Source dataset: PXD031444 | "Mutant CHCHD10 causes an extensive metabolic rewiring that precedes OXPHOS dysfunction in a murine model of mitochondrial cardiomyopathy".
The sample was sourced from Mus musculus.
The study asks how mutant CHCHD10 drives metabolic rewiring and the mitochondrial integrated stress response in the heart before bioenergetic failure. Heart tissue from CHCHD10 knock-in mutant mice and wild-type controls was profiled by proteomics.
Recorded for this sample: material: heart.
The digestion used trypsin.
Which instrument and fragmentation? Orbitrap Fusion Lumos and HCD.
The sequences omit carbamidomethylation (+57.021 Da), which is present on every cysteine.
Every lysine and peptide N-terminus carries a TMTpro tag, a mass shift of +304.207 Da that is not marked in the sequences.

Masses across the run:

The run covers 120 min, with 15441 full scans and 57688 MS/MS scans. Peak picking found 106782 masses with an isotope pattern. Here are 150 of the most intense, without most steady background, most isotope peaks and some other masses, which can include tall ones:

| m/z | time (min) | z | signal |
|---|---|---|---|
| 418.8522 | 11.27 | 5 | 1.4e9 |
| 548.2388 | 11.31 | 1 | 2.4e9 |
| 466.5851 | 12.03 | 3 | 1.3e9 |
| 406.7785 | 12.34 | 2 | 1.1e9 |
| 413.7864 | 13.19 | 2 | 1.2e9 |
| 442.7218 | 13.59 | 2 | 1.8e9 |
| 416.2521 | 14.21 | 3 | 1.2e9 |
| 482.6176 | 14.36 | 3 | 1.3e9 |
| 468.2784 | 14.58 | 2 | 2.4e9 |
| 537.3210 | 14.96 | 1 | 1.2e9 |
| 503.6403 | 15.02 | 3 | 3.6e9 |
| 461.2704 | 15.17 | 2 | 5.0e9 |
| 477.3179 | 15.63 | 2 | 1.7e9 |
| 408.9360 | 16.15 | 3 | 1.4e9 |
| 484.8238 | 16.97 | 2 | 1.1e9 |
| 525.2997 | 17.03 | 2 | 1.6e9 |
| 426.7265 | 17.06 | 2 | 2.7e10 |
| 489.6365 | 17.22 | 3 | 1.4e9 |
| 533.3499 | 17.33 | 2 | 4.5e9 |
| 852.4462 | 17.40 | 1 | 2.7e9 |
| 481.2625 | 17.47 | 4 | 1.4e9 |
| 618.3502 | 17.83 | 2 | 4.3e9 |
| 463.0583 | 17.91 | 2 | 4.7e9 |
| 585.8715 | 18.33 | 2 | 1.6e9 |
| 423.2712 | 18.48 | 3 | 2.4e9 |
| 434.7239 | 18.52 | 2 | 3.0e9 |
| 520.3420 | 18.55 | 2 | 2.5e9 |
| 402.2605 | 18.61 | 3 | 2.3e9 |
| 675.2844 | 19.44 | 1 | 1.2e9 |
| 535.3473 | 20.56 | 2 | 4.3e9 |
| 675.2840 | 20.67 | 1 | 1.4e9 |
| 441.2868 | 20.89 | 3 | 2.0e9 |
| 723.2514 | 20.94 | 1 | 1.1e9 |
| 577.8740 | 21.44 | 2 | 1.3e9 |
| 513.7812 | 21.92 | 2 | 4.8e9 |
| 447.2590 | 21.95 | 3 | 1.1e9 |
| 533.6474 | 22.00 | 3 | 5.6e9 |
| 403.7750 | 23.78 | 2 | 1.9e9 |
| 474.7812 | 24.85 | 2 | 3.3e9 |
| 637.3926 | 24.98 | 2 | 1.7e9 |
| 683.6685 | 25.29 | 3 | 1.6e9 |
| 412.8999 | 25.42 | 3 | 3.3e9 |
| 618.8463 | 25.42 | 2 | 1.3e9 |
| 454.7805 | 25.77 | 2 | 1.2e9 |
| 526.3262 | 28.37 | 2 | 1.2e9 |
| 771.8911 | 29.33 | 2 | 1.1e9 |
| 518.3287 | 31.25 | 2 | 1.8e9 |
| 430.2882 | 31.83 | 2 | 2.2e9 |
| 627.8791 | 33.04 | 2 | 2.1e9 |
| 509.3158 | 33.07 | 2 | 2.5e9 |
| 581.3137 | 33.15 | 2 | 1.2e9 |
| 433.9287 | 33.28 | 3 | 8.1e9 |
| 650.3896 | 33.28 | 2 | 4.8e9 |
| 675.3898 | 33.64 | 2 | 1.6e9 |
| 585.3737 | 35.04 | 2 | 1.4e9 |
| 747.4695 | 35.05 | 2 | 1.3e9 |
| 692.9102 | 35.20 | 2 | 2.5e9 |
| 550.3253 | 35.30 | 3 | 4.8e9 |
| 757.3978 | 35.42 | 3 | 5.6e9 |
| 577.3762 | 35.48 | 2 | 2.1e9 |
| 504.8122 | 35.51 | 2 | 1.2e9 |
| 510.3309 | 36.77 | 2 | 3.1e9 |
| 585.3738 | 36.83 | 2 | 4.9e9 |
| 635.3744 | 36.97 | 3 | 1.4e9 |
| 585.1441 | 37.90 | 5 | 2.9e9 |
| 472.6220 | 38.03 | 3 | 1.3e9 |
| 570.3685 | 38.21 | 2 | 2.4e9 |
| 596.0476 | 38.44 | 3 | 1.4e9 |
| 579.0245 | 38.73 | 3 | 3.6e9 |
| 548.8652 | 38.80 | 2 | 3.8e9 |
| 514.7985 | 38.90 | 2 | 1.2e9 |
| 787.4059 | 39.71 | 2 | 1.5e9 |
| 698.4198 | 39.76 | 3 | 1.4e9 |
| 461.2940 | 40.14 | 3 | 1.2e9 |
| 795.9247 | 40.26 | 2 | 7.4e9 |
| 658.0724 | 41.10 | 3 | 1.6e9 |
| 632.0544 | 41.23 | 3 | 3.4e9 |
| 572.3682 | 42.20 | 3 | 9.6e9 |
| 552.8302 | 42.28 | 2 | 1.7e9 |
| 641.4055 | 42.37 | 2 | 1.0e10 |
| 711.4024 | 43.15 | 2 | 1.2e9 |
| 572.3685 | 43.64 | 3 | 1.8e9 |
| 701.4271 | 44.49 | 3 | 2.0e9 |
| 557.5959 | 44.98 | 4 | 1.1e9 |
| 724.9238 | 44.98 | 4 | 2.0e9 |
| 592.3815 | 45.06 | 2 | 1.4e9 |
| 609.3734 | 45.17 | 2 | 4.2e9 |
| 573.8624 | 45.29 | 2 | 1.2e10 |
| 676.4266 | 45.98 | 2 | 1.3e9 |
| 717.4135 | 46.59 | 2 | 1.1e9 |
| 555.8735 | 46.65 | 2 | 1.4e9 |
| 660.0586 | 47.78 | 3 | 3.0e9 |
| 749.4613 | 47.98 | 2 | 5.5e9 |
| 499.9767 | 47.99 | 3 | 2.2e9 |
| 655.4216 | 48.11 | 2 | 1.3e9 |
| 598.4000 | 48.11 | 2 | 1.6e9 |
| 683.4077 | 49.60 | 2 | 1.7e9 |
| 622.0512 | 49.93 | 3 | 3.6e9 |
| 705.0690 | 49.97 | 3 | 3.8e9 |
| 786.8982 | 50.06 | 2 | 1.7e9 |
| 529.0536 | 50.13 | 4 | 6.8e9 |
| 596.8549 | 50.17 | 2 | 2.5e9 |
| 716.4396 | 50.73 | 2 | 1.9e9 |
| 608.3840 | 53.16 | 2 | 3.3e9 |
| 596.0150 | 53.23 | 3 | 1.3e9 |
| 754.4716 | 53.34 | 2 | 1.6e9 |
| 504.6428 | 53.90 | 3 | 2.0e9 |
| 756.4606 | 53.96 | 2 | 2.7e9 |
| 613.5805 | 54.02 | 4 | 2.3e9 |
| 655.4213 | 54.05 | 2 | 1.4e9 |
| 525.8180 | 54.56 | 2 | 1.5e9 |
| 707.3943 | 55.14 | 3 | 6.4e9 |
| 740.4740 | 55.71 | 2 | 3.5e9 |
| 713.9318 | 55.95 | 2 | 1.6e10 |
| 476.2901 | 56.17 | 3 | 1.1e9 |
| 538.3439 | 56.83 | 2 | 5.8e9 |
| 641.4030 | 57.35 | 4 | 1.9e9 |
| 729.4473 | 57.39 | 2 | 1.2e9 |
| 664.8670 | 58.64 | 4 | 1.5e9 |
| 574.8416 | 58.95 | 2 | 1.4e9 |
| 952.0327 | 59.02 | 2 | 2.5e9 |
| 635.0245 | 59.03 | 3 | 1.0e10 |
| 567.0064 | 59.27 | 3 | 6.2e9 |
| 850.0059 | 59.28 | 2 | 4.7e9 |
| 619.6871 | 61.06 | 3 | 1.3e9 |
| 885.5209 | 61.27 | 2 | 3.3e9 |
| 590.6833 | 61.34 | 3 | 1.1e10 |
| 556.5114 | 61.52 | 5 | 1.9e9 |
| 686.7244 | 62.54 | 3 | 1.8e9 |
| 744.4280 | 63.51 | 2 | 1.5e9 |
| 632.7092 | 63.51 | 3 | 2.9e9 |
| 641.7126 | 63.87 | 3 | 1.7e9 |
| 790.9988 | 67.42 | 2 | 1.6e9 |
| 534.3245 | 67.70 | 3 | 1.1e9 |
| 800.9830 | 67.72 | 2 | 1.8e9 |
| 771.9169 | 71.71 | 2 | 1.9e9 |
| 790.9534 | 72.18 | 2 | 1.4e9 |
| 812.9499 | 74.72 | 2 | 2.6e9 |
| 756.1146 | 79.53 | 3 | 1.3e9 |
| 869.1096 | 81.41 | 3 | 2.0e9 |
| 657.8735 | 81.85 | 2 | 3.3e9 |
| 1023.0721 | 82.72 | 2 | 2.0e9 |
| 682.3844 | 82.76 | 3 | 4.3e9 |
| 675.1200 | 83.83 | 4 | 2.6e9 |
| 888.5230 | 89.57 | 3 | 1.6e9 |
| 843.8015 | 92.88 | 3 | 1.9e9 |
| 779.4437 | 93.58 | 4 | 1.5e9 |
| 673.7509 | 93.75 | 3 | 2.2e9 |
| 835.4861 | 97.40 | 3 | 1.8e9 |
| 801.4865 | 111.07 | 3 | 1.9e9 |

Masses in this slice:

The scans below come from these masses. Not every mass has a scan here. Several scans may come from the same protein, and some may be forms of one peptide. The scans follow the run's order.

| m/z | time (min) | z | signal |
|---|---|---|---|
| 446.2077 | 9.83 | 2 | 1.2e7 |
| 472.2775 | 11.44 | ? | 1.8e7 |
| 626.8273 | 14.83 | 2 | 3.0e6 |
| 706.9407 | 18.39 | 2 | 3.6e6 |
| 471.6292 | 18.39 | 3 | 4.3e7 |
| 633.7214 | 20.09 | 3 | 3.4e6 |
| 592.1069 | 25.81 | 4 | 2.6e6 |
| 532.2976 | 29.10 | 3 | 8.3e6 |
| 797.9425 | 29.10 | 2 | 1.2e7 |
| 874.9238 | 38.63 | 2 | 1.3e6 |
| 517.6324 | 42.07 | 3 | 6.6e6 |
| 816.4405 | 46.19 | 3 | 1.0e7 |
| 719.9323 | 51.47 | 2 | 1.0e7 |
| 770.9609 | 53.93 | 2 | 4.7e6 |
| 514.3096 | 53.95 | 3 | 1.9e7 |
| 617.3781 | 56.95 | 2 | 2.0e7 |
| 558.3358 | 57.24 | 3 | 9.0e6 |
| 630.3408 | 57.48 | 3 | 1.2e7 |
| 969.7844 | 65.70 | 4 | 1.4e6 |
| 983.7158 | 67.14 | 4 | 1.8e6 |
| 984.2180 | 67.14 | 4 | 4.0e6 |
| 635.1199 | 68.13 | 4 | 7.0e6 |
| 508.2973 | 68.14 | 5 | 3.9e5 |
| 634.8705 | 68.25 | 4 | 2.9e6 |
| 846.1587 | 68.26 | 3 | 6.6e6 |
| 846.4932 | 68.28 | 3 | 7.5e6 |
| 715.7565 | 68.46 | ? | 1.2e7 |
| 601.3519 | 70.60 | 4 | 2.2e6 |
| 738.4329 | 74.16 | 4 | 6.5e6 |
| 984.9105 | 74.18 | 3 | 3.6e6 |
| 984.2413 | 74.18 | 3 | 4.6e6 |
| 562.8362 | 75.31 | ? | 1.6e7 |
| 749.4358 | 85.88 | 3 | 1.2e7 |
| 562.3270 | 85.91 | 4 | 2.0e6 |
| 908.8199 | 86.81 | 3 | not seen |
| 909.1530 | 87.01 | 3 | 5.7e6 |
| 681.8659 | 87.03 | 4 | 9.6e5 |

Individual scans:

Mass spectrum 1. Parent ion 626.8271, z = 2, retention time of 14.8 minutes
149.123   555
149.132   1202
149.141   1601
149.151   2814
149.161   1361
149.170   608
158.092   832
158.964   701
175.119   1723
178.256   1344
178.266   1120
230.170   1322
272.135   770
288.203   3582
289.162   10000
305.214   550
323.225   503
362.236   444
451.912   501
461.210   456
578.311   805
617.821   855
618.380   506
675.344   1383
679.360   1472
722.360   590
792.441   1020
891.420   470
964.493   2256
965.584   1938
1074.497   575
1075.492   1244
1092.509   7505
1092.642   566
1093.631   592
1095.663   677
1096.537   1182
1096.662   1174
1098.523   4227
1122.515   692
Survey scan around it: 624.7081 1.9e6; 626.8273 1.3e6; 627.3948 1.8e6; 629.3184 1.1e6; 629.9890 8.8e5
Interpreted peaks:
175.119 → y1+ +R
289.162 → y3+ +GG
461.210 → y5+ +GD
675.344 → y7+ +TL
891.420 → y9+ +SE
362.236 → b1+ +G
578.311 → b3+ +SE
679.360 → b4+ +T
792.441 → b5+ +L
964.493 → b7+ +GD
158.092 → y1-NH3+
272.135 → y3-NH3+
617.821 → parent-H2O++
305.214 → cleaved tag
Call: GSETLGDGGR (firm, 99%)
From: Obscurin (Obscn, A2AAJ9)

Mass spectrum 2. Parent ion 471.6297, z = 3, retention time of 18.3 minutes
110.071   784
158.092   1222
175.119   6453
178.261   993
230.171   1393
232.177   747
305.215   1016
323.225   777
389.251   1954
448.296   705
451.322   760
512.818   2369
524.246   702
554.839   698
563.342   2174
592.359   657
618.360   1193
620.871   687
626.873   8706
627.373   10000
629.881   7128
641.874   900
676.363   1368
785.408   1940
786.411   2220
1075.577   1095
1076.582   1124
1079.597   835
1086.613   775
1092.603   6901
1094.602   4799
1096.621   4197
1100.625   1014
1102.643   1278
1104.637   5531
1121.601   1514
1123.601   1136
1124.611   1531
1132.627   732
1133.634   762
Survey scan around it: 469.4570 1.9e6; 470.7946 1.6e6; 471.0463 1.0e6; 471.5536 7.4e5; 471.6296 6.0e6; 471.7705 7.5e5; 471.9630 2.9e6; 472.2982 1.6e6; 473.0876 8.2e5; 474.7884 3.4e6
Interpreted peaks:
175.119 → y1+ +R
389.251 → y3+ +TL
676.363 → y6+ +GTE
448.296 → b3++ +KGT
512.818 → b4++ +E
563.342 → b5++ +T
158.092 → y1-NH3+
305.215 → cleaved tag
Call: KGTETLR (firm, 99%)
From: Obscurin (Obscn, A2AAJ9)

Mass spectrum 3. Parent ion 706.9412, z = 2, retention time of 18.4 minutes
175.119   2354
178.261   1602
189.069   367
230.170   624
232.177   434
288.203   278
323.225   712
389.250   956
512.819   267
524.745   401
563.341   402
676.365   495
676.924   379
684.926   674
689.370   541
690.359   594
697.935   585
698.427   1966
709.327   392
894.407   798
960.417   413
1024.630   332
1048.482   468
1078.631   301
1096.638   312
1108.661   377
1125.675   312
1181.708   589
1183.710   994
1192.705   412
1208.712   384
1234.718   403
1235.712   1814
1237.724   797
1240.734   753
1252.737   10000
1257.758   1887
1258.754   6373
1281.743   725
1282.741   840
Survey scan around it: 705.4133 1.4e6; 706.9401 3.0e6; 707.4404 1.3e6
The same neutral mass as scan 2, in a different charge state and at about the same time. The peaks in common include that scan's b4++, b5++, y1+, y3+ and y6+.
Interpreted peaks:
175.119 → y1+ +R
288.203 → y2+ +L
389.250 → y3+ +T
676.365 → y6+ +GTE
1024.630 → b4+
512.819 → b4++
1125.675 → b5+ +T
563.341 → b5++
1108.661 → b5-NH3+
697.935 → parent-H2O++
698.427 → parent-NH3++
Call: KGTETLR (firm, 98%)
From: Obscurin (Obscn, A2AAJ9)

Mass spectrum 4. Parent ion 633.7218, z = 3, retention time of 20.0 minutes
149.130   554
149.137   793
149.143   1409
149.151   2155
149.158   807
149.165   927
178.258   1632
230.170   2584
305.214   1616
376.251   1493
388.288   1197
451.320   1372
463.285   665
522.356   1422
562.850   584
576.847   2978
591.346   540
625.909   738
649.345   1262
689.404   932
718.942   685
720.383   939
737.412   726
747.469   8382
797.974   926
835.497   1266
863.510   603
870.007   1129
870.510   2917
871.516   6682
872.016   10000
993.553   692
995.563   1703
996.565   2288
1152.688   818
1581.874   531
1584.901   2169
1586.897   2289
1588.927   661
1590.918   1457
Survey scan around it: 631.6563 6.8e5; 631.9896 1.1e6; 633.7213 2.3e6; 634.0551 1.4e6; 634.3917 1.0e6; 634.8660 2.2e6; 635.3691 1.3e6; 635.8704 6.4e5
Interpreted peaks:
451.320 → y1+ +K
522.356 → y2+ +A
747.469 → y4+ +PQ
625.909 → y6++ +AK
718.942 → y8++ +GE
376.251 → b1+ +A
463.285 → b2+ +S
649.345 → b4+ +GE
720.383 → b5+ +A
1152.688 → b6+ +K
576.847 → b6++
689.404 → b8++ +PQ
305.214 → cleaved tag
Call: ASGEAKPQAK (firm, 99%)
From: Histone H1.2 (H1-2, P15864)

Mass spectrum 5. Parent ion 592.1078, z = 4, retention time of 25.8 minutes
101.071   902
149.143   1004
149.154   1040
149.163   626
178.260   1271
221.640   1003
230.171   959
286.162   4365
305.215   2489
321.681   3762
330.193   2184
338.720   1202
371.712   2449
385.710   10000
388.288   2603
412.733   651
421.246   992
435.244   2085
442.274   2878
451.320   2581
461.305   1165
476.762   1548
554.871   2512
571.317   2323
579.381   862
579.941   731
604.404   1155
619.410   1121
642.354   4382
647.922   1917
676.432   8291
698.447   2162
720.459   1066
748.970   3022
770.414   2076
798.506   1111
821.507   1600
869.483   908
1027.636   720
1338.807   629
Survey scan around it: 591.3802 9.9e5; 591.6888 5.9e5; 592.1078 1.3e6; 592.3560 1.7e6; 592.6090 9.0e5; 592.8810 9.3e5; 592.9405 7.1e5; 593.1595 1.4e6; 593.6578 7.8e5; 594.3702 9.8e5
Interpreted peaks:
451.320 → y1+ +K
579.381 → y2+ +Q
676.432 → y3+ +P
338.720 → y3++
554.871 → y4++ +K
604.404 → y5++ +V
647.922 → y6++ +S
698.447 → y7++ +T
748.970 → y8++ +T
798.506 → y9++ +V
442.274 → b1+ +H
221.640 → b1++
571.317 → b2+ +E
286.162 → b2++
642.354 → b3+ +A
321.681 → b3++
770.414 → b4+ +Q
385.710 → b4++
869.483 → b5+ +V
435.244 → b5++
476.762 → b6-H2O++
619.410 → int(SVK)
720.459 → int(TSVK)
101.071 → imm. Q
305.215 → cleaved tag
Call: HEAQVTTSVKPQK (firm, 99%)
From: Obscurin (Obscn, A2AAJ9)

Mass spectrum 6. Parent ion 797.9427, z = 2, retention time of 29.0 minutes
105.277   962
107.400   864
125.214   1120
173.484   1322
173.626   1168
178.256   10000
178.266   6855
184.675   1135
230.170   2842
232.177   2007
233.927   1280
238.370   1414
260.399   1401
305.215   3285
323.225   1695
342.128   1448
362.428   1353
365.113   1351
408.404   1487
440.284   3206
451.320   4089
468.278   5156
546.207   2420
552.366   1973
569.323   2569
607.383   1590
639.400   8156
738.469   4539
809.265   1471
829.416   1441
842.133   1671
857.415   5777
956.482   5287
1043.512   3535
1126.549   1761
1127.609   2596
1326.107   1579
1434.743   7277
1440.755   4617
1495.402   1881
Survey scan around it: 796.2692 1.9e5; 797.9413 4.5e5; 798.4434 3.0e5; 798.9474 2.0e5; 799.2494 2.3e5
Interpreted peaks:
451.320 → y1+ +K
552.366 → y2+ +T
639.400 → y3+ +S
738.469 → y4+ +V
1127.609 → y7+ +TCQ
468.278 → b1+ +Y
569.323 → b2+ +T
857.415 → b4+ +CQ
956.482 → b5+ +V
1043.512 → b6+ +S
1126.549 → b7-H2O+
440.284 → a1+
829.416 → a4+
305.215 → cleaved tag
Call: YTCQVSTK (firm, 99%)
From: Obscurin (Obscn, A2AAJ9)

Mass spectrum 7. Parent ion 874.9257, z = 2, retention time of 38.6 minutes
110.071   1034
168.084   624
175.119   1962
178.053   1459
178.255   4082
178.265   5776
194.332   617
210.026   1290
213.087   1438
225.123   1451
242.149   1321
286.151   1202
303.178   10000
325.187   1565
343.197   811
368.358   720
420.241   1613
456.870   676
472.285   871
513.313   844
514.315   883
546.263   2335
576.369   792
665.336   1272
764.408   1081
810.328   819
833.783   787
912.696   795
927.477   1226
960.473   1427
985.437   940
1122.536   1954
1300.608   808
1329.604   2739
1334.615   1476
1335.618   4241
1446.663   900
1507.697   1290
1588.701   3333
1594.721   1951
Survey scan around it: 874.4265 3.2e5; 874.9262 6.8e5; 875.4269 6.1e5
Interpreted peaks:
175.119 → y1+ +R
303.178 → y2+ +Q
546.263 → y5+ +AGD
985.437 → y8+ +YFE
1329.604 → y12+
420.241 → b1+ +D
665.336 → b4+ +SGT
764.408 → b5+ +V
927.477 → b6+ +Y
1446.663 → b11+
286.151 → y2-NH3+
Call: DSGTVYFEAGDQR (firm, 99%)
From: Obscurin (Obscn, A2AAJ9)

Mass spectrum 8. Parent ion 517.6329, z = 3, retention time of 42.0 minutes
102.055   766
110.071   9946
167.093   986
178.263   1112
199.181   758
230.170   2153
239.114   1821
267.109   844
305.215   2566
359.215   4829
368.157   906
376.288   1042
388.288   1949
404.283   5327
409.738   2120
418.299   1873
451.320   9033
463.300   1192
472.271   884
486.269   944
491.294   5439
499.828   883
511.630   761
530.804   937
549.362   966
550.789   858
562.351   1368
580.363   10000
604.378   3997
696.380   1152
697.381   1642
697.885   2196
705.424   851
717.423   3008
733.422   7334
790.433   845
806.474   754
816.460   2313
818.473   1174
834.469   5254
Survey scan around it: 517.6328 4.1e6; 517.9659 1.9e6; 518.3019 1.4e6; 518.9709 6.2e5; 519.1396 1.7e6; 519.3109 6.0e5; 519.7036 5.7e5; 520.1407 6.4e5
Interpreted peaks:
451.320 → y1+ +K
580.363 → y2+ +E
717.423 → y3+ +H
359.215 → y3++
818.473 → y4+ +T
409.738 → y4++
530.804 → y6++ +LE
491.294 → b1+ +W
604.378 → b2+ +L
733.422 → b3+ +E
834.469 → b4+ +T
486.269 → b5++ +H
550.789 → b6++ +E
562.351 → y2-H2O+
816.460 → b4-H2O+
463.300 → a1+
705.424 → a3+
806.474 → a4+
511.630 → parent-H2O+++
239.114 → int(TH)
267.109 → int(HE)
368.157 → int(ETH)
102.055 → imm. E
110.071 → imm. H
305.215 → cleaved tag
Call: WLETHEK (firm, 99%)
From: WD repeat, SAM and U-box domain-containing protein 1 (Wdsub1, Q9D0I6)

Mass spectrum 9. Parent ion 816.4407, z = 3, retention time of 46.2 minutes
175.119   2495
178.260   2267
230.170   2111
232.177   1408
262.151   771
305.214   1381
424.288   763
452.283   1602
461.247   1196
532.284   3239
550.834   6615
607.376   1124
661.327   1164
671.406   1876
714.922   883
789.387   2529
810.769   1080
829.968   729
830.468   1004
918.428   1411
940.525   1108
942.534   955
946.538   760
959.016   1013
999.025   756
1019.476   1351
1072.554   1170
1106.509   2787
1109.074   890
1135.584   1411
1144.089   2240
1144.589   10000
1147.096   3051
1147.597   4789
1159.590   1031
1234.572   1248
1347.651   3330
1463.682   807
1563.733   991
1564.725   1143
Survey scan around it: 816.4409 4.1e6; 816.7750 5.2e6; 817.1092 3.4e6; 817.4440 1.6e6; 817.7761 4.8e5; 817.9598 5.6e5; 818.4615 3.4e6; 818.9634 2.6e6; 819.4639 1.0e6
Interpreted peaks:
175.119 → y1+ +R
461.247 → y5+
532.284 → y6+ +A
661.327 → y7+ +E
789.387 → y8+ +Q
918.428 → y9+ +E
1019.476 → y10+ +T
1106.509 → y11+ +S
1234.572 → y12+ +Q
1347.651 → y13+ +L
1563.733 → y15+ +TD
452.283 → b1+ +F
550.834 → b4++ +KTD
607.376 → b5++ +L
671.406 → b6++ +Q
714.922 → b7++ +S
829.968 → b9++ +TE
424.288 → a1+
810.769 → parent-NH3+++
305.214 → cleaved tag
830.468 → b9++ iso1
1564.725 → y15+ iso1
Call: FKTDLQSTEQEAGGTAR (firm, 99%)
From: Obscurin (Obscn, A2AAJ9)

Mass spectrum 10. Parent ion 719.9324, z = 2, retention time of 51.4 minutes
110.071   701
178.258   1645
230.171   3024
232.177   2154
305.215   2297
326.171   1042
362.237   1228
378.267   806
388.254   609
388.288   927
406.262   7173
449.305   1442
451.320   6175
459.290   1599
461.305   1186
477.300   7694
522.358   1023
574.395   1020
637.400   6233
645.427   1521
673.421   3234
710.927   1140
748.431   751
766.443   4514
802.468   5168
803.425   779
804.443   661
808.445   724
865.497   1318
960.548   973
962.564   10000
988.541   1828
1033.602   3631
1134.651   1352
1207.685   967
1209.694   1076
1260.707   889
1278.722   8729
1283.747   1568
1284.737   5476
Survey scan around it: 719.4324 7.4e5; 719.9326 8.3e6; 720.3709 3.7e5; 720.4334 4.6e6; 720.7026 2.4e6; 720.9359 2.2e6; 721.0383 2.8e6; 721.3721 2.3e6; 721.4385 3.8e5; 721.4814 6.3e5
Interpreted peaks:
451.320 → y1+ +K
637.400 → y2+ +W
766.443 → y3+ +E
962.564 → y5+ +PV
1033.602 → y6+ +A
406.262 → b1+ +T
477.300 → b2+ +A
673.421 → b4+ +PV
802.468 → b5+ +E
988.541 → b6+ +W
748.431 → y3-H2O+
459.290 → b2-H2O+
378.267 → a1+
449.305 → a2+
645.427 → a4+
960.548 → a6+
710.927 → parent-H2O++
326.171 → int(PVE)
305.215 → cleaved tag
Call: TAPVEWK (firm, 99%)
From: Obscurin (Obscn, A2AAJ9)

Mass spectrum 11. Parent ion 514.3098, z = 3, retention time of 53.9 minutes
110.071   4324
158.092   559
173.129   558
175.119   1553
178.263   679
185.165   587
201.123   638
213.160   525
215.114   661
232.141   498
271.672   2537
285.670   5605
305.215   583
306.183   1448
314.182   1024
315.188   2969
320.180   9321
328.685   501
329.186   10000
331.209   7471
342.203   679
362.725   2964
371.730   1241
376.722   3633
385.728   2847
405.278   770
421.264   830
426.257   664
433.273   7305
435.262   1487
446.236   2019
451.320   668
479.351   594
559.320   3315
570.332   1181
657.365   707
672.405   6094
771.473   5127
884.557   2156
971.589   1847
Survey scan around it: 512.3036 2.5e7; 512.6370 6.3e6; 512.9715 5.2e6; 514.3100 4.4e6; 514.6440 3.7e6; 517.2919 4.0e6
Interpreted peaks:
175.119 → y1+ +R
232.141 → y2+ +G
331.209 → y3+ +V
446.236 → y4+ +D
559.320 → y5+ +L
672.405 → y6+ +L
771.473 → y7+ +V
884.557 → y8+ +L
971.589 → y9+ +S
433.273 → b1+ +Q
570.332 → b2+ +H
285.670 → b2++
657.365 → b3+ +S
329.186 → b3++
385.728 → b4++ +L
435.262 → b5++ +V
158.092 → y1-NH3+
215.114 → y2-NH3+
314.182 → y3-NH3+
320.180 → b3-H2O++
376.722 → b4-H2O++
426.257 → b5-H2O++
405.278 → a1+
173.129 → int(SL-CO)
185.165 → int(LV-CO)
201.123 → int(SL)
213.160 → int(LV)
342.203 → int(LLD)
110.071 → imm. H
305.215 → cleaved tag
Call: QHSLVLLDVGR (firm, 99%)
From: Obscurin (Obscn, A2AAJ9)

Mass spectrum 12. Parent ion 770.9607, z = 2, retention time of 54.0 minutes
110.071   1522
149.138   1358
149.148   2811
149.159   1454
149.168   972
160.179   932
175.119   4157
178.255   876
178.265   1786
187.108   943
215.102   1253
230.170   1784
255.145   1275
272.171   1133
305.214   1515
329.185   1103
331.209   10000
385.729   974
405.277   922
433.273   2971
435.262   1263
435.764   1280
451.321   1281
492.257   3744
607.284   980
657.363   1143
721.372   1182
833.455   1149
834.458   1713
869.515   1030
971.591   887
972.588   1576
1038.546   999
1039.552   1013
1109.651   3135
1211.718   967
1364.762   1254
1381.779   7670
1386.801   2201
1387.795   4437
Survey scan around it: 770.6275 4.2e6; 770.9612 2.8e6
Same neutral mass as scan 11, at another charge and at about the same time. Shared peaks include scan 11's b1+, b3+, b5++, y1+, y3+ and y9+.
Interpreted peaks:
175.119 → y1+ +R
331.209 → y3+ +VG
971.591 → y9+
433.273 → b1+ +Q
657.363 → b3+ +HS
869.515 → b5+ +LV
435.262 → b5++
405.277 → a1+
110.071 → imm. H
305.214 → cleaved tag
435.764 → b5++ iso1
Call: QHSLVLLDVGR (firm, 99%)
From: Obscurin (Obscn, A2AAJ9)

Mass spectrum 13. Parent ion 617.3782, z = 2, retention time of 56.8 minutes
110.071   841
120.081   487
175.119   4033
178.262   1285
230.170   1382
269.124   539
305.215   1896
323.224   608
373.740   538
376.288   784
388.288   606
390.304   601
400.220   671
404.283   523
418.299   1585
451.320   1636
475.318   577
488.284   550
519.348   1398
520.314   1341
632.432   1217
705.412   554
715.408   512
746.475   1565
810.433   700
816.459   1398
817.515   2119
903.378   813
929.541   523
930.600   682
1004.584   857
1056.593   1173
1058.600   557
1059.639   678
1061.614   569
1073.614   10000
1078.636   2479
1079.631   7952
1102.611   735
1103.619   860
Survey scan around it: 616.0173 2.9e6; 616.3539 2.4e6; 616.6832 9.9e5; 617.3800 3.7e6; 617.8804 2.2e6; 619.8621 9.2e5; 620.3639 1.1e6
Interpreted peaks:
175.119 → y1+ +R
488.284 → y4+ +ALE
715.408 → y6+ +IN
816.459 → y7+ +T
418.299 → b1+ +L
519.348 → b2+ +T
632.432 → b3+ +I
746.475 → b4+ +N
817.515 → b5+ +A
930.600 → b6+ +L
1059.639 → b7+ +E
400.220 → y3-NH3+
390.304 → a1+
305.215 → cleaved tag
Call: LTINALER (firm, 99%)
From: Obscurin (Obscn, A2AAJ9)

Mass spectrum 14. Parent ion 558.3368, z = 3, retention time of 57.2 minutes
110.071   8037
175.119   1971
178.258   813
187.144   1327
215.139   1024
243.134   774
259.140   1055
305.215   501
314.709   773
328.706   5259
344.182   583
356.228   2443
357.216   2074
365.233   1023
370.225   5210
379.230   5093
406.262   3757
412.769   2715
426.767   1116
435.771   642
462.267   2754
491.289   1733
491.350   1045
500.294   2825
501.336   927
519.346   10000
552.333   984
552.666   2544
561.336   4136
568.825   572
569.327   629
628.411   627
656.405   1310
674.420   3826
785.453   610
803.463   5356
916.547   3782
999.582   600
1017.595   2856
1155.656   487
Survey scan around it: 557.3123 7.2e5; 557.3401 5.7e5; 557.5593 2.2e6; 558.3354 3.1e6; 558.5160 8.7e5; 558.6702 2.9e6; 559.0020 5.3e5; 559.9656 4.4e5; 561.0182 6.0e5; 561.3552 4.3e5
Interpreted peaks:
175.119 → y1+ +R
462.267 → y4+ +SVT
561.336 → y5+ +V
674.420 → y6+ +I
803.463 → y7+ +E
916.547 → y8+ +L
1017.595 → y9+ +T
406.262 → b1+ +T
519.346 → b2+ +L
656.405 → b3+ +H
328.706 → b3++
379.230 → b4++ +T
435.771 → b5++ +L
999.582 → b6+ +E
500.294 → b6++
259.140 → y2-NH3+
785.453 → y7-H2O+
568.825 → y10-H2O++
501.336 → b2-H2O+
370.225 → b4-H2O++
426.767 → b5-H2O++
491.289 → b6-H2O++
491.350 → a2+
628.411 → a3+
552.333 → parent-H2O+++
187.144 → int(TL-CO)
215.139 → int(TL)
243.134 → int(LE)
344.182 → int(TLE)
110.071 → imm. H
305.215 → cleaved tag
569.327 → y10-H2O++ iso1
Call: TLHTLEIVSVTR (firm, 99%)
From: Obscurin (Obscn, A2AAJ9)

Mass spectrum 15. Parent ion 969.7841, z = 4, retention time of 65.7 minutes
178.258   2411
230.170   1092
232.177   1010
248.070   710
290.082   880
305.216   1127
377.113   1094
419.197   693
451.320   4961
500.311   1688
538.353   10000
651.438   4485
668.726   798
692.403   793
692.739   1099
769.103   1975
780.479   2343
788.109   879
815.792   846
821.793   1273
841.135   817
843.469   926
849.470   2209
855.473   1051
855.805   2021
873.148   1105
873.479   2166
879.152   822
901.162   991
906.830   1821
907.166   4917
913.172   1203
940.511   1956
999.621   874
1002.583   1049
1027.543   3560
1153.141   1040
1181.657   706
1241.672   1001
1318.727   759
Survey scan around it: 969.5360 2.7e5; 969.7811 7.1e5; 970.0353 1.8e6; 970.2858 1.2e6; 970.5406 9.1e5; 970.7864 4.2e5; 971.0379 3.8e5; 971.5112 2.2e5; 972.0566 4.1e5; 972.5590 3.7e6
Interpreted peaks:
451.320 → y1+ +K
538.353 → y2+ +S
651.438 → y3+ +L
780.479 → y4+ +E
940.511 → y5+ +C
1027.543 → y6+ +S
1241.672 → y8+ +TL
999.621 → b3+ +FKD
500.311 → b3++
1002.583 → b9++
668.726 → b9+++
692.403 → b10+++ +A
1153.141 → b12++ +TE
769.103 → b12+++
1181.657 → b13++ +G
788.109 → b13+++
821.793 → b14+++ +T
855.473 → b15+++ +T
879.152 → b16+++ +A
248.070 → int(SC)
290.082 → int(CE)
377.113 → int(SCE)
305.216 → cleaved tag
692.739 → b10+++ iso1
855.805 → b15+++ iso1
Call: FKDSLKNEEATEGTTATLSCELSK (firm, 99%)
From: Obscurin (Obscn, A2AAJ9)

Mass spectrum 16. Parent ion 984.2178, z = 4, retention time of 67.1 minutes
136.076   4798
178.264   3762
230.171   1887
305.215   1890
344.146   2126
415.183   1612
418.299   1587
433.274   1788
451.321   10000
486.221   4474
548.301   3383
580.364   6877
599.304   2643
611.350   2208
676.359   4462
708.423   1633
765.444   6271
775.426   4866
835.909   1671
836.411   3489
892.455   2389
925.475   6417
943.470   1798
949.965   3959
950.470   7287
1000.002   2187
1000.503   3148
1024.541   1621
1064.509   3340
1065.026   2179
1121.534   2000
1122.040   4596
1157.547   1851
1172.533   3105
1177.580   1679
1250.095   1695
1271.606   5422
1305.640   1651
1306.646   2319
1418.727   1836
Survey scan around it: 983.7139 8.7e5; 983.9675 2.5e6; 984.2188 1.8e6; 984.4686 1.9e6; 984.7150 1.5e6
Interpreted peaks:
451.321 → y1+ +K
580.364 → y2+ +E
708.423 → y3+ +Q
765.444 → y4+ +G
925.475 → y5+ +C
1024.541 → y6+ +V
1271.606 → y8+ +SC
433.274 → b1+ +Q
548.301 → b2+ +D
676.359 → b4+ +GA
775.426 → b5+ +V
1064.509 → b7+ +CE
1177.580 → b8+ +L
1305.640 → b9+ +Q
1418.727 → b10+ +I
835.909 → b12++ +HD
892.455 → b13++ +L
949.965 → b14++ +D
1121.534 → b17++ +VED
344.146 → int(DLD)
415.183 → int(VEDA)
136.076 → imm. Y
305.215 → cleaved tag
836.411 → b12++ iso1
950.470 → b14++ iso1
1122.040 → b17++ iso1
1306.646 → b9+ iso1
Call: QDGAVCELQIHDLDVEDAGQYSCVCGQEK selected as M+2 (good, 95%)
From: Obscurin (Obscn, A2AAJ9)

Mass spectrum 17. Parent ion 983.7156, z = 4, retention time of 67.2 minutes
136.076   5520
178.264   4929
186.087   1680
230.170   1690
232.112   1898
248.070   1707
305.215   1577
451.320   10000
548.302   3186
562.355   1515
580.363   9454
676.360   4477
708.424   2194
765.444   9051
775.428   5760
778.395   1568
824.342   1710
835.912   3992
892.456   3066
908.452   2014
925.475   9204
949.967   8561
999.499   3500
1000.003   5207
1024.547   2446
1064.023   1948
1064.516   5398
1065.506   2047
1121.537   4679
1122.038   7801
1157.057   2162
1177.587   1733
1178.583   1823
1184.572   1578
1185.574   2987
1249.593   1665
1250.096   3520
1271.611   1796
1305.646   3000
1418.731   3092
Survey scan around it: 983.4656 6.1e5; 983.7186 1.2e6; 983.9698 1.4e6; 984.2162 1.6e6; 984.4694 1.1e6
Interpreted peaks:
451.320 → y1+ +K
580.363 → y2+ +E
708.424 → y3+ +Q
765.444 → y4+ +G
925.475 → y5+ +C
1024.547 → y6+ +V
1184.572 → y7+ +C
1271.611 → y8+ +S
548.302 → b2+ +QD
676.360 → b4+ +GA
775.428 → b5+ +V
1177.587 → b8+ +CEL
1305.646 → b9+ +Q
1418.731 → b10+ +I
778.395 → b11++ +H
835.912 → b12++ +D
892.456 → b13++ +L
949.967 → b14++ +D
999.499 → b15++ +V
1064.023 → b16++ +E
1121.537 → b17++ +D
1157.057 → b18++ +A
1185.574 → b19++ +G
1249.593 → b20++ +Q
562.355 → y2-H2O+
908.452 → y5-NH3+
186.087 → int(GQ)
248.070 → int(SC)
136.076 → imm. Y
305.215 → cleaved tag
1000.003 → b15++ iso1
1122.038 → b17++ iso1
1178.583 → b8+ iso1
1250.096 → b20++ iso1
Call: QDGAVCELQIHDLDVEDAGQYSCVCGQEK (firm, 99%)
From: Obscurin (Obscn, A2AAJ9)

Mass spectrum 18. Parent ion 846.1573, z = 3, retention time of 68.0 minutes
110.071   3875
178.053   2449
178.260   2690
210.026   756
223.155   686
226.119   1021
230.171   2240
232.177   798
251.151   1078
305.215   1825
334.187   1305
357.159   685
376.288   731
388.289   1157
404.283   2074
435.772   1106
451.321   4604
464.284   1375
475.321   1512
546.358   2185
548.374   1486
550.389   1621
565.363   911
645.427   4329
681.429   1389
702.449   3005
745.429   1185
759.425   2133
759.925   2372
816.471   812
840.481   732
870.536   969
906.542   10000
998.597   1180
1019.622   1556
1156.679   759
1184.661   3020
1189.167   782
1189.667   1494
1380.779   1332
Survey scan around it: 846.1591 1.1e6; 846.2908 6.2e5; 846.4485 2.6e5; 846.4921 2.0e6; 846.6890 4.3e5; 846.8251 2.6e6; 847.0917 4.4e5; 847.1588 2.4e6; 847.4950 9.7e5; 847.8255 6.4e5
Interpreted peaks:
451.321 → y1+ +K
550.389 → y2+ +V
681.429 → y3+ +M
906.542 → y5+ +PQ
1019.622 → y6+ +L
1156.679 → y7+ +H
404.283 → b1+ +V
475.321 → b2+ +A
546.358 → b3+ +A
645.427 → b4+ +V
702.449 → b5+ +G
870.536 → b7+ +PA
998.597 → b9+ +GA
1184.661 → b11+ +GE
1380.779 → b13+ +PV
759.425 → b14++ +H
376.288 → a1+
840.481 → parent-NH3+++
223.155 → int(HL-CO)
226.119 → int(PQ)
251.151 → int(HL)
334.187 → int(PVH)
357.159 → int(PQM)
110.071 → imm. H
305.215 → cleaved tag
759.925 → b14++ iso1
Call: VAAVGPAGAGEPVHLPQMVK (firm, 99%)
From: Obscurin (Obscn, A2AAJ9)

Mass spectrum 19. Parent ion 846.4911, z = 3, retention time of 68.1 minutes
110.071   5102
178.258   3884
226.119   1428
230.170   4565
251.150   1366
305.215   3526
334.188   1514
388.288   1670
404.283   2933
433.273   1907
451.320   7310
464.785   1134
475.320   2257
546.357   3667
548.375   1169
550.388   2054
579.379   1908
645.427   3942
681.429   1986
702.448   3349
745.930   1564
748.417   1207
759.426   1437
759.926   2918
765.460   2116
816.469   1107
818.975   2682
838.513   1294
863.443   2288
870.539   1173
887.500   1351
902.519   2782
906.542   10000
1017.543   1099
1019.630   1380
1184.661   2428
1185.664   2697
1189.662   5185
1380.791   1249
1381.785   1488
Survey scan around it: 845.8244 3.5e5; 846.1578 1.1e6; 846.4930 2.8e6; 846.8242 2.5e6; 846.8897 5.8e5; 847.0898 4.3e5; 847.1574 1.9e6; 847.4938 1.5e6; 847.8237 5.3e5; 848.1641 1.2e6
Interpreted peaks:
451.320 → y1+ +K
550.388 → y2+ +V
681.429 → y3+ +M
906.542 → y5+ +PQ
1019.630 → y6+ +L
404.283 → b1+ +V
475.320 → b2+ +A
546.357 → b3+ +A
645.427 → b4+ +V
702.448 → b5+ +G
870.539 → b7+ +PA
1184.661 → b11+
1380.791 → b13+ +PV
759.426 → b14++ +H
226.119 → int(PQ)
251.150 → int(HL)
334.188 → int(PVH)
110.071 → imm. H
305.215 → cleaved tag
759.926 → b14++ iso1
1185.664 → b11+ iso1
1381.785 → b13+ iso1
Call: VAAVGPAGAGEPVHLPQMVK selected as M+1 (firm, 99%)
From: Obscurin (Obscn, A2AAJ9)

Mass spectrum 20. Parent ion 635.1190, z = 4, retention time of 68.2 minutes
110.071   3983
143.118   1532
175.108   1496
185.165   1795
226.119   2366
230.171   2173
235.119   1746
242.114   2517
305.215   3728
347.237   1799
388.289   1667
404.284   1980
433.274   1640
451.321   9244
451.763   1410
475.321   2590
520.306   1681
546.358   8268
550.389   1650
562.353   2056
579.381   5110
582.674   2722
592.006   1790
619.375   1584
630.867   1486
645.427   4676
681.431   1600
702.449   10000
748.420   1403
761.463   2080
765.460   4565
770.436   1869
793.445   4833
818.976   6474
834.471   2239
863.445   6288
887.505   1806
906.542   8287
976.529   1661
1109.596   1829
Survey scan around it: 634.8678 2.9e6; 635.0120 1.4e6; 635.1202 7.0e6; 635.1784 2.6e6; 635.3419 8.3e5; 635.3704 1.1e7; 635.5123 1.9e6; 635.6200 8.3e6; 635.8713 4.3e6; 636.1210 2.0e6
Interpreted peaks:
451.321 → y1+ +K
550.389 → y2+ +V
681.431 → y3+ +M
906.542 → y5+ +PQ
404.284 → b1+ +V
475.321 → b2+ +A
546.358 → b3+ +A
645.427 → b4+ +V
702.449 → b5+ +G
226.119 → int(PQ)
110.071 → imm. H
305.215 → cleaved tag
Call: VAAVGPAGAGEPVHLPQMVK selected as M+1 (good, 90%)
From: Obscurin (Obscn, A2AAJ9)

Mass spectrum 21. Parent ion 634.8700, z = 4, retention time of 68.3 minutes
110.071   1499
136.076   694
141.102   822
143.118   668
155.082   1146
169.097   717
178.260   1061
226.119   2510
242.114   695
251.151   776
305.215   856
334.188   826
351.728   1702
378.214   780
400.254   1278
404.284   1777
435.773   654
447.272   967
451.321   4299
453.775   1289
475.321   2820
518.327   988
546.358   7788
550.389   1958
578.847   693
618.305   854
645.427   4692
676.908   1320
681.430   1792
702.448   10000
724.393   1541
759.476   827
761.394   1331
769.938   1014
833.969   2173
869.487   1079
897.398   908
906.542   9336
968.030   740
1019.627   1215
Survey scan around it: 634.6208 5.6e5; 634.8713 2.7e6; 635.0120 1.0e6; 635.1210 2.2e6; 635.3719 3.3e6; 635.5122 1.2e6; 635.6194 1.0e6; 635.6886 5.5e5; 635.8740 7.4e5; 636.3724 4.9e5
The same neutral mass as scan 18, in a different charge state and at about the same time. Recurring here: scan 18's b3+, b4+, b5+, y1+, y2+, y3+, y5+ and y6+.
Interpreted peaks:
451.321 → y1+ +K
550.389 → y2+ +V
681.430 → y3+ +M
906.542 → y5+ +PQ
453.775 → y5++
1019.627 → y6+ +L
578.847 → y7++ +H
676.908 → y9++ +PV
769.938 → y11++ +GE
833.969 → y13++ +GA
869.487 → y14++ +A
404.284 → b1+ +V
475.321 → b2+ +A
546.358 → b3+ +A
645.427 → b4+ +V
702.448 → b5+ +G
141.102 → int(PA-CO)
155.082 → int(GP)
169.097 → int(PA)
226.119 → int(PQ)
251.151 → int(HL)
334.188 → int(PVH)
447.272 → int(PVHL)
110.071 → imm. H
305.215 → cleaved tag
Call: VAAVGPAGAGEPVHLPQMVK (firm, 99%)
From: Obscurin (Obscn, A2AAJ9)

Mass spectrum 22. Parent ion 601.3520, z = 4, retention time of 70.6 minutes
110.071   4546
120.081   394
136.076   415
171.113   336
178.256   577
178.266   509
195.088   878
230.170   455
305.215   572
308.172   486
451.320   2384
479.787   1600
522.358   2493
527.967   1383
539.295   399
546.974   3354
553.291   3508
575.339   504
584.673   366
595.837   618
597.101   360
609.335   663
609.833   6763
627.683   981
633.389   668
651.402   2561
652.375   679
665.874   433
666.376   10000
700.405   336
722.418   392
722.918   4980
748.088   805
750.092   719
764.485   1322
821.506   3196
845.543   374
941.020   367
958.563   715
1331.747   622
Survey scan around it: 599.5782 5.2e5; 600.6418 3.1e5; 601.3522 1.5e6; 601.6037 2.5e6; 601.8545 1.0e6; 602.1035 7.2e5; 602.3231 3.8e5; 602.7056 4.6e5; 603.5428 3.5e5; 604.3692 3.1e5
Interpreted peaks:
451.320 → y1+ +K
522.358 → y2+ +A
651.402 → y3+ +E
764.485 → y4+ +L
821.506 → y5+ +G
958.563 → y6+ +H
479.787 → y6++
553.291 → b7++
609.833 → b8++ +L
1331.747 → b9+ +L
666.376 → b9++
722.918 → b10++ +I
527.967 → b11+++ +H
546.974 → b12+++ +G
584.673 → b13+++ +L
941.020 → b14++ +E
627.683 → b14+++
633.389 → y3-H2O+
700.405 → b4-NH3+
597.101 → parent-NH3++++
171.113 → int(AV)
195.088 → int(HG)
308.172 → int(IHG)
110.071 → imm. H
305.215 → cleaved tag
Call: RQGAVCELLIHGLEAK (firm, 99%)
From: Obscurin (Obscn, A2AAJ9)

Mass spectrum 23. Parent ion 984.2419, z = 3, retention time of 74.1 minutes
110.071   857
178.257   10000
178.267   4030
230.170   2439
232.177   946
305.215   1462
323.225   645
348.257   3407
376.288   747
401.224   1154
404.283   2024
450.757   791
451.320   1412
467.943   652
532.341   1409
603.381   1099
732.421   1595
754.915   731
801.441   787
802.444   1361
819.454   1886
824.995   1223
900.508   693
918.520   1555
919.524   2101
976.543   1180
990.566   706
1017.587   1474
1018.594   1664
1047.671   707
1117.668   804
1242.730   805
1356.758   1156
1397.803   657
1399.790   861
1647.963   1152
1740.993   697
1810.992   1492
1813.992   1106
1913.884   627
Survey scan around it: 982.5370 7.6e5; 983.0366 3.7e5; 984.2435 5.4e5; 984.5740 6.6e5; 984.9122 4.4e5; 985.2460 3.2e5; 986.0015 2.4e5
Interpreted peaks:
451.320 → y1+ +K
404.283 → b1+ +V
532.341 → b2+ +Q
603.381 → b3+ +A
732.421 → b4+ +E
819.454 → b5+ +S
918.520 → b6+ +V
1017.587 → b7+ +V
801.441 → b5-H2O+
900.508 → b6-H2O+
376.288 → a1+
305.215 → cleaved tag
1018.594 → b7+ iso1
Call: VQAESVVVSTPVQEFYKK (good, 90%)
From: Obscurin (Obscn, A2AAJ9)

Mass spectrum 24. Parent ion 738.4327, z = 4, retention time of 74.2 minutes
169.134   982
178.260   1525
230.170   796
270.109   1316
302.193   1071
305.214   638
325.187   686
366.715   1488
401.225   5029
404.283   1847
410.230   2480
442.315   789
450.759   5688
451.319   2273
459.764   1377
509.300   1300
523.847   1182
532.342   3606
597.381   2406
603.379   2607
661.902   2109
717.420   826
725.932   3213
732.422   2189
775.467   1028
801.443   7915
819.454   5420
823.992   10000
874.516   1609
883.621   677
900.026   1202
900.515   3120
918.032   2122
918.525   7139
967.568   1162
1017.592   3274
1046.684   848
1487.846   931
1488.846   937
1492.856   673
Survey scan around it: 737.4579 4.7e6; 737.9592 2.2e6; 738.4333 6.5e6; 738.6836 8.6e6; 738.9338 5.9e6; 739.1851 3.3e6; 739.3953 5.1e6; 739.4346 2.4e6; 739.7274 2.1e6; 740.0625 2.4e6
The same neutral mass as scan 23, in a different charge state and at about the same time. The peaks in common include that scan's b1+, b2+, b3+, b4+, b5+, b6+, b7+ and y1+.
Interpreted peaks:
451.319 → y1+ +K
883.621 → y2+ +K
442.315 → y2++
1046.684 → y3+ +Y
523.847 → y3++
597.381 → y4++ +F
661.902 → y5++ +E
725.932 → y6++ +Q
775.467 → y7++ +V
823.992 → y8++ +P
874.516 → y9++ +T
918.032 → y10++ +S
967.568 → y11++ +V
404.283 → b1+ +V
532.342 → b2+ +Q
603.379 → b3+ +A
732.422 → b4+ +E
819.454 → b5+ +S
918.525 → b6+ +V
1017.592 → b7+ +V
717.420 → y6-NH3++
801.443 → b5-H2O+
900.515 → b6-H2O+
325.187 → int(PVQ)
305.214 → cleaved tag
Call: VQAESVVVSTPVQEFYKK (firm, 99%)
From: Obscurin (Obscn, A2AAJ9)

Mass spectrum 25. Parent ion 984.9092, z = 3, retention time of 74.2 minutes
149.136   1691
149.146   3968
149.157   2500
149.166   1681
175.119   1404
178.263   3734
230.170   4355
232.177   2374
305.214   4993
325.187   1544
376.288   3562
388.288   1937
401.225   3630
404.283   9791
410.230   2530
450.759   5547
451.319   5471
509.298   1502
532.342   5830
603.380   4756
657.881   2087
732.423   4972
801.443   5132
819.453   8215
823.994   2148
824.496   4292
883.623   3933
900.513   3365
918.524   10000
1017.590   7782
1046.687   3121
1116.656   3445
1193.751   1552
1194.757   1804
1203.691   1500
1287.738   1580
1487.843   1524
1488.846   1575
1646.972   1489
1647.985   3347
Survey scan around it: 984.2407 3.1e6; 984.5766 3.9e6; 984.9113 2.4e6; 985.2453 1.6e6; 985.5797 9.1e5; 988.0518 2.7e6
Interpreted peaks:
451.319 → y1+ +K
883.623 → y2+ +K
1046.687 → y3+ +Y
1193.751 → y4+ +F
1646.972 → y8+
823.994 → y8++
404.283 → b1+ +V
532.342 → b2+ +Q
603.380 → b3+ +A
732.423 → b4+ +E
819.453 → b5+ +S
918.524 → b6+ +V
1017.590 → b7+ +V
1116.656 → b8+ +V
1203.691 → b9+ +S
801.443 → b5-H2O+
900.513 → b6-H2O+
376.288 → a1+
325.187 → int(PVQ)
305.214 → cleaved tag
824.496 → y8++ iso1
1194.757 → y4+ iso1
1647.985 → y8+ iso1
Call: VQAESVVVSTPVQEFYKK selected as M+2 (firm, 99%)
From: Obscurin (Obscn, A2AAJ9)

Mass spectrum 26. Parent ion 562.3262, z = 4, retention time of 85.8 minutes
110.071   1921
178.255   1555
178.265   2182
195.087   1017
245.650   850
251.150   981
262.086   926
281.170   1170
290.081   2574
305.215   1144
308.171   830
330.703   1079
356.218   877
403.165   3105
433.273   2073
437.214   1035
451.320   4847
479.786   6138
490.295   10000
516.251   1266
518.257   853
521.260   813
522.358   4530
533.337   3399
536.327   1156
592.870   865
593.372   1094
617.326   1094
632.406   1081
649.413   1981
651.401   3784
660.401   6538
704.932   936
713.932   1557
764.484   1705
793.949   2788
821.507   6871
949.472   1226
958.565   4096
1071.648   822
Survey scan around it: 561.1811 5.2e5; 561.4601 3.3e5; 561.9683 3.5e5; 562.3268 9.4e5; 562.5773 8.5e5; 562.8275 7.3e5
Compared with scan 22, this peptide measures about 156.10 Da lighter. Recurring here: scan 22's y1+, y2+, y3+, y4+, y5+, y6+ and y6++.
Interpreted peaks:
451.320 → y1+ +K
522.358 → y2+ +A
651.401 → y3+ +E
764.484 → y4+ +L
821.507 → y5+ +G
958.565 → y6+ +H
479.786 → y6++
1071.648 → y7+ +I
536.327 → y7++
592.870 → y8++ +L
649.413 → y9++ +L
713.932 → y10++ +E
793.949 → y11++ +C
433.273 → b1+ +Q
490.295 → b2+ +G
660.401 → b4+ +AV
949.472 → b6+ +CE
704.932 → y10-H2O++
533.337 → a3+
632.406 → a4+
195.087 → int(HG)
251.150 → int(IH)
262.086 → int(CE-CO)
290.081 → int(CE)
308.171 → int(IHG)
356.218 → int(ELL)
403.165 → int(CEL)
437.214 → int(HGLE)
516.251 → int(CELL)
110.071 → imm. H
305.215 → cleaved tag
593.372 → y8++ iso1
Call: QGAVCELLIHGLEAK (firm, 99%)
From: Obscurin (Obscn, A2AAJ9)

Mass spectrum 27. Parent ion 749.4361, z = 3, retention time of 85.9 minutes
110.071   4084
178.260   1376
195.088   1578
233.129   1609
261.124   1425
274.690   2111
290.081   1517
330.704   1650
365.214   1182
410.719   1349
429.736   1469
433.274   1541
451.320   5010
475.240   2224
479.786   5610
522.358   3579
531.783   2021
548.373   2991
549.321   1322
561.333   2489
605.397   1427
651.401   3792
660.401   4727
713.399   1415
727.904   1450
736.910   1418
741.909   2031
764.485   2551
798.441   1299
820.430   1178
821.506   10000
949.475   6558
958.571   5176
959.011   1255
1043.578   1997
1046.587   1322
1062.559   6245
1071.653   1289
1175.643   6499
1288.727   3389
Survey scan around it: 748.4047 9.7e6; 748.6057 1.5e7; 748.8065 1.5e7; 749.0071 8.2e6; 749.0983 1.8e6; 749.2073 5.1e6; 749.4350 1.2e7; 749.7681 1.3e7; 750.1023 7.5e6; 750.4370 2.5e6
The same neutral mass as scan 26, in a different charge state and at about the same time. Shared peaks include scan 26's y1+, y2+, y3+, y4+, y5+, y6+, y6++ and y7+.
Interpreted peaks:
451.320 → y1+ +K
522.358 → y2+ +A
651.401 → y3+ +E
764.485 → y4+ +L
821.506 → y5+ +G
958.571 → y6+ +H
479.786 → y6++
1071.653 → y7+ +I
433.274 → b1+ +Q
561.333 → b3+ +GA
660.401 → b4+ +V
820.430 → b5+ +C
949.475 → b6+ +E
1062.559 → b7+ +L
1175.643 → b8+ +L
1288.727 → b9+ +I
713.399 → b10++ +H
741.909 → b11++ +G
195.088 → int(HG)
290.081 → int(CE)
110.071 → imm. H
Call: QGAVCELLIHGLEAK (firm, 99%)
From: Obscurin (Obscn, A2AAJ9)

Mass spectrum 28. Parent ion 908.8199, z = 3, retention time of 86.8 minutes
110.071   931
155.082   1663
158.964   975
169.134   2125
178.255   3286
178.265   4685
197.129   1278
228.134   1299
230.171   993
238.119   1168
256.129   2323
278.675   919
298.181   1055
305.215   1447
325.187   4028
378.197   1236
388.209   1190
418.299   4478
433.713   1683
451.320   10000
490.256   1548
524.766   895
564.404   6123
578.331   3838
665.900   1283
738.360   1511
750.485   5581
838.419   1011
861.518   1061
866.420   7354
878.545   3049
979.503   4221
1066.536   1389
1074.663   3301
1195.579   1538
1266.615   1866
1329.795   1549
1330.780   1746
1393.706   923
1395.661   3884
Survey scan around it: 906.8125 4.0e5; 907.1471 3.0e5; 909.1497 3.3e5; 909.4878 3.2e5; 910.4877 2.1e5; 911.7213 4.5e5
Interpreted peaks:
451.320 → y1+ +K
564.404 → y2+ +L
750.485 → y3+ +W
878.545 → y4+ +Q
1074.663 → y6+ +PV
1329.795 → y9+ +PGT
418.299 → b1+ +L
578.331 → b2+ +C
738.360 → b3+ +C
866.420 → b4+ +Q
979.503 → b5+ +L
1066.536 → b6+ +S
1195.579 → b7+ +E
1266.615 → b8+ +A
1395.661 → b9+ +E
861.518 → y4-NH3+
838.419 → a4+
155.082 → int(PG)
169.134 → int(PV-CO)
197.129 → int(PV)
228.134 → int(VQ)
238.119 → int(PGT-H2O)
256.129 → int(PGT)
325.187 → int(PVQ)
305.215 → cleaved tag
Call: LCCQLSEAEPGTPVQWLK (firm, 99%)
From: Obscurin (Obscn, A2AAJ9)

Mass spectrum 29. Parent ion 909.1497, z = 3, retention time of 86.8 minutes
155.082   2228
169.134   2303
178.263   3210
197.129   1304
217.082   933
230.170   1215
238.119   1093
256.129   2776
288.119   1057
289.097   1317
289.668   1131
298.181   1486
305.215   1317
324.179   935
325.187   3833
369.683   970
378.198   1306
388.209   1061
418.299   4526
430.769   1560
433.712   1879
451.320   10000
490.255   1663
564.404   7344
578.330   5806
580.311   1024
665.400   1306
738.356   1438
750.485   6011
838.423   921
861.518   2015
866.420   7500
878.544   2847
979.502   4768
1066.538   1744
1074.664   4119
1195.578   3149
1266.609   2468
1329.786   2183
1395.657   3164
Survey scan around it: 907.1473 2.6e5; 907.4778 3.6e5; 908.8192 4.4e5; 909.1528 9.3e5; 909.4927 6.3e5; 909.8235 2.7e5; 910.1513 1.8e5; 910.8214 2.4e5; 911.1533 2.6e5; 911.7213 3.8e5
Interpreted peaks:
451.320 → y1+ +K
564.404 → y2+ +L
750.485 → y3+ +W
878.544 → y4+ +Q
1074.664 → y6+ +PV
1329.786 → y9+ +PGT
665.400 → y9++
418.299 → b1+ +L
578.330 → b2+ +C
738.356 → b3+ +C
866.420 → b4+ +Q
979.502 → b5+ +L
1066.538 → b6+ +S
1195.578 → b7+ +E
1266.609 → b8+ +A
1395.657 → b9+ +E
861.518 → y4-NH3+
838.423 → a4+
155.082 → int(PG)
169.134 → int(PV-CO)
197.129 → int(PV)
217.082 → int(SE)
238.119 → int(PGT-H2O)
256.129 → int(PGT)
288.119 → int(SEA)
289.097 → int(CQ)
325.187 → int(PVQ)
580.311 → int(PGTPVQ)
305.215 → cleaved tag
Call: LCCQLSEAEPGTPVQWLK selected as M+1 (firm, 99%)
From: Obscurin (Obscn, A2AAJ9)

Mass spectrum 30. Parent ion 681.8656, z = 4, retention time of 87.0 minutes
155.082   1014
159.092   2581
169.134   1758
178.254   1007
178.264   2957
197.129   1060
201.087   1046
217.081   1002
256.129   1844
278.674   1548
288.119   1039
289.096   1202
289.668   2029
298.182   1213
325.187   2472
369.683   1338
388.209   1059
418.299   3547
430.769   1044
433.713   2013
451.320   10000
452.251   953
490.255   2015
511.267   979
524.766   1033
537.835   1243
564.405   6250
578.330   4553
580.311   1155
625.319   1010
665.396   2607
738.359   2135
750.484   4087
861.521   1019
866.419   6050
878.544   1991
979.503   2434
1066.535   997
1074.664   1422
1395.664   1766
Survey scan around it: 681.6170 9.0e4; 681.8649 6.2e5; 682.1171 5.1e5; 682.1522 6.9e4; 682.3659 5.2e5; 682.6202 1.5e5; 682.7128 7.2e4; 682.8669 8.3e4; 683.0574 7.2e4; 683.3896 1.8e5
The same neutral mass as scan 28, at another charge and at about the same time. Shared peaks include that scan's b5+, b6+, b9+, y1+, y2+, y3+, y4+ and y6+.
Interpreted peaks:
451.320 → y1+ +K
564.405 → y2+ +L
750.484 → y3+ +W
878.544 → y4+ +Q
1074.664 → y6+ +PV
537.835 → y6++
665.396 → y9++ +PGT
418.299 → b1+ +L
578.330 → b2+ +C
738.359 → b3+ +C
866.419 → b4+ +Q
979.503 → b5+ +L
1066.535 → b6+ +S
1395.664 → b9+ +EAE
861.521 → y4-NH3+
155.082 → int(PG)
169.134 → int(PV-CO)
197.129 → int(PV)
201.087 → int(EA)
217.081 → int(SE)
256.129 → int(PGT)
288.119 → int(SEA)
289.096 → int(CQ)
325.187 → int(PVQ)
452.251 → int(PGTPV)
511.267 → int(PVQW)
580.311 → int(PGTPVQ)
159.092 → imm. W
Call: LCCQLSEAEPGTPVQWLK (firm, 99%)
From: Obscurin (Obscn, A2AAJ9)

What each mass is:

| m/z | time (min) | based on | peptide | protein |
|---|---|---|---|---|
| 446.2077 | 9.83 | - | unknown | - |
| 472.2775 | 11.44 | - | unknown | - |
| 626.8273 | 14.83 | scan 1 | GSETLGDGGR | Obscn |
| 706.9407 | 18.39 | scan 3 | KGTETLR | Obscn |
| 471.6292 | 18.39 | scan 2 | KGTETLR | Obscn |
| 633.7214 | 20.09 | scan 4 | ASGEAKPQAK | H1-2 |
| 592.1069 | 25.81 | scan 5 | HEAQVTTSVKPQK | Obscn |
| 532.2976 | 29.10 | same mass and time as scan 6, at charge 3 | YTCQVSTK | Obscn |
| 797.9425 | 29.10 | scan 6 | YTCQVSTK | Obscn |
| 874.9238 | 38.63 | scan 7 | DSGTVYFEAGDQR | Obscn |
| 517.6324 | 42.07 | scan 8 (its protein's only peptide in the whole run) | WLETHEK | Wdsub1 (rests on one peptide) |
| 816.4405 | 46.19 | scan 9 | FKTDLQSTEQEAGGTAR | Obscn |
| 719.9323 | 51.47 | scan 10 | TAPVEWK | Obscn |
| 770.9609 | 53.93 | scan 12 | QHSLVLLDVGR | Obscn |
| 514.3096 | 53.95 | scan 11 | QHSLVLLDVGR | Obscn |
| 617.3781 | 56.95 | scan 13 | LTINALER | Obscn |
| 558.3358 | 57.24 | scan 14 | TLHTLEIVSVTR | Obscn |
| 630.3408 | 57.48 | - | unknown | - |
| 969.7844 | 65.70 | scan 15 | FKDSLKNEEATEGTTATLSCELSK | Obscn |
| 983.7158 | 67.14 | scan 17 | QDGAVCELQIHDLDVEDAGQYSCVCGQEK | Obscn |
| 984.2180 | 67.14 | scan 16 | QDGAVCELQIHDLDVEDAGQYSCVCGQEK selected as M+2 | Obscn |
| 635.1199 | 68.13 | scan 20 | VAAVGPAGAGEPVHLPQMVK selected as M+1 | Obscn |
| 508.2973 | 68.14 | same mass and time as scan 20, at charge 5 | VAAVGPAGAGEPVHLPQMVK selected as M+1 | Obscn |
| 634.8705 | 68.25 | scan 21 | VAAVGPAGAGEPVHLPQMVK | Obscn |
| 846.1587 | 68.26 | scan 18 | VAAVGPAGAGEPVHLPQMVK | Obscn |
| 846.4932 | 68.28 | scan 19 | VAAVGPAGAGEPVHLPQMVK selected as M+1 | Obscn |
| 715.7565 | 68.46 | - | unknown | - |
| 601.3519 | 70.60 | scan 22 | RQGAVCELLIHGLEAK | Obscn |
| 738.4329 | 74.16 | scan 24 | VQAESVVVSTPVQEFYKK | Obscn |
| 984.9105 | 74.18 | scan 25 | VQAESVVVSTPVQEFYKK selected as M+2 | Obscn |
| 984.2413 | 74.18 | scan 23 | VQAESVVVSTPVQEFYKK | Obscn |
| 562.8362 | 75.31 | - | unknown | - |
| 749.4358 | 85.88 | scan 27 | QGAVCELLIHGLEAK | Obscn |
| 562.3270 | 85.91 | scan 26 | QGAVCELLIHGLEAK | Obscn |
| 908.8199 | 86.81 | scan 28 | LCCQLSEAEPGTPVQWLK | Obscn |
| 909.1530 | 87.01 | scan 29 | LCCQLSEAEPGTPVQWLK selected as M+1 | Obscn |
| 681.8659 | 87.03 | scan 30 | LCCQLSEAEPGTPVQWLK | Obscn |

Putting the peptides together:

- Scans 1, 2, 3, 5, 6, 7, 9, 10, 11, 12, 13, 14, 15, 16, 17, 18, 19, 20, 21, 22, 23, 24, 25, 26, 27, 28, 29 and 30: 17 peptides of Obscurin (Obscn, A2AAJ9). These scans cover residues 3404-3411, 3504-3516, 3739-3745, 3884-3907, 4157-4163, 4253-4262, 4355-4383, 5015-5049, 5064-5079, 5542-5561, 5784-5796, 5918-5925, 6263-6274, 6380-6390 and 6738-6755 of its 8886 residues.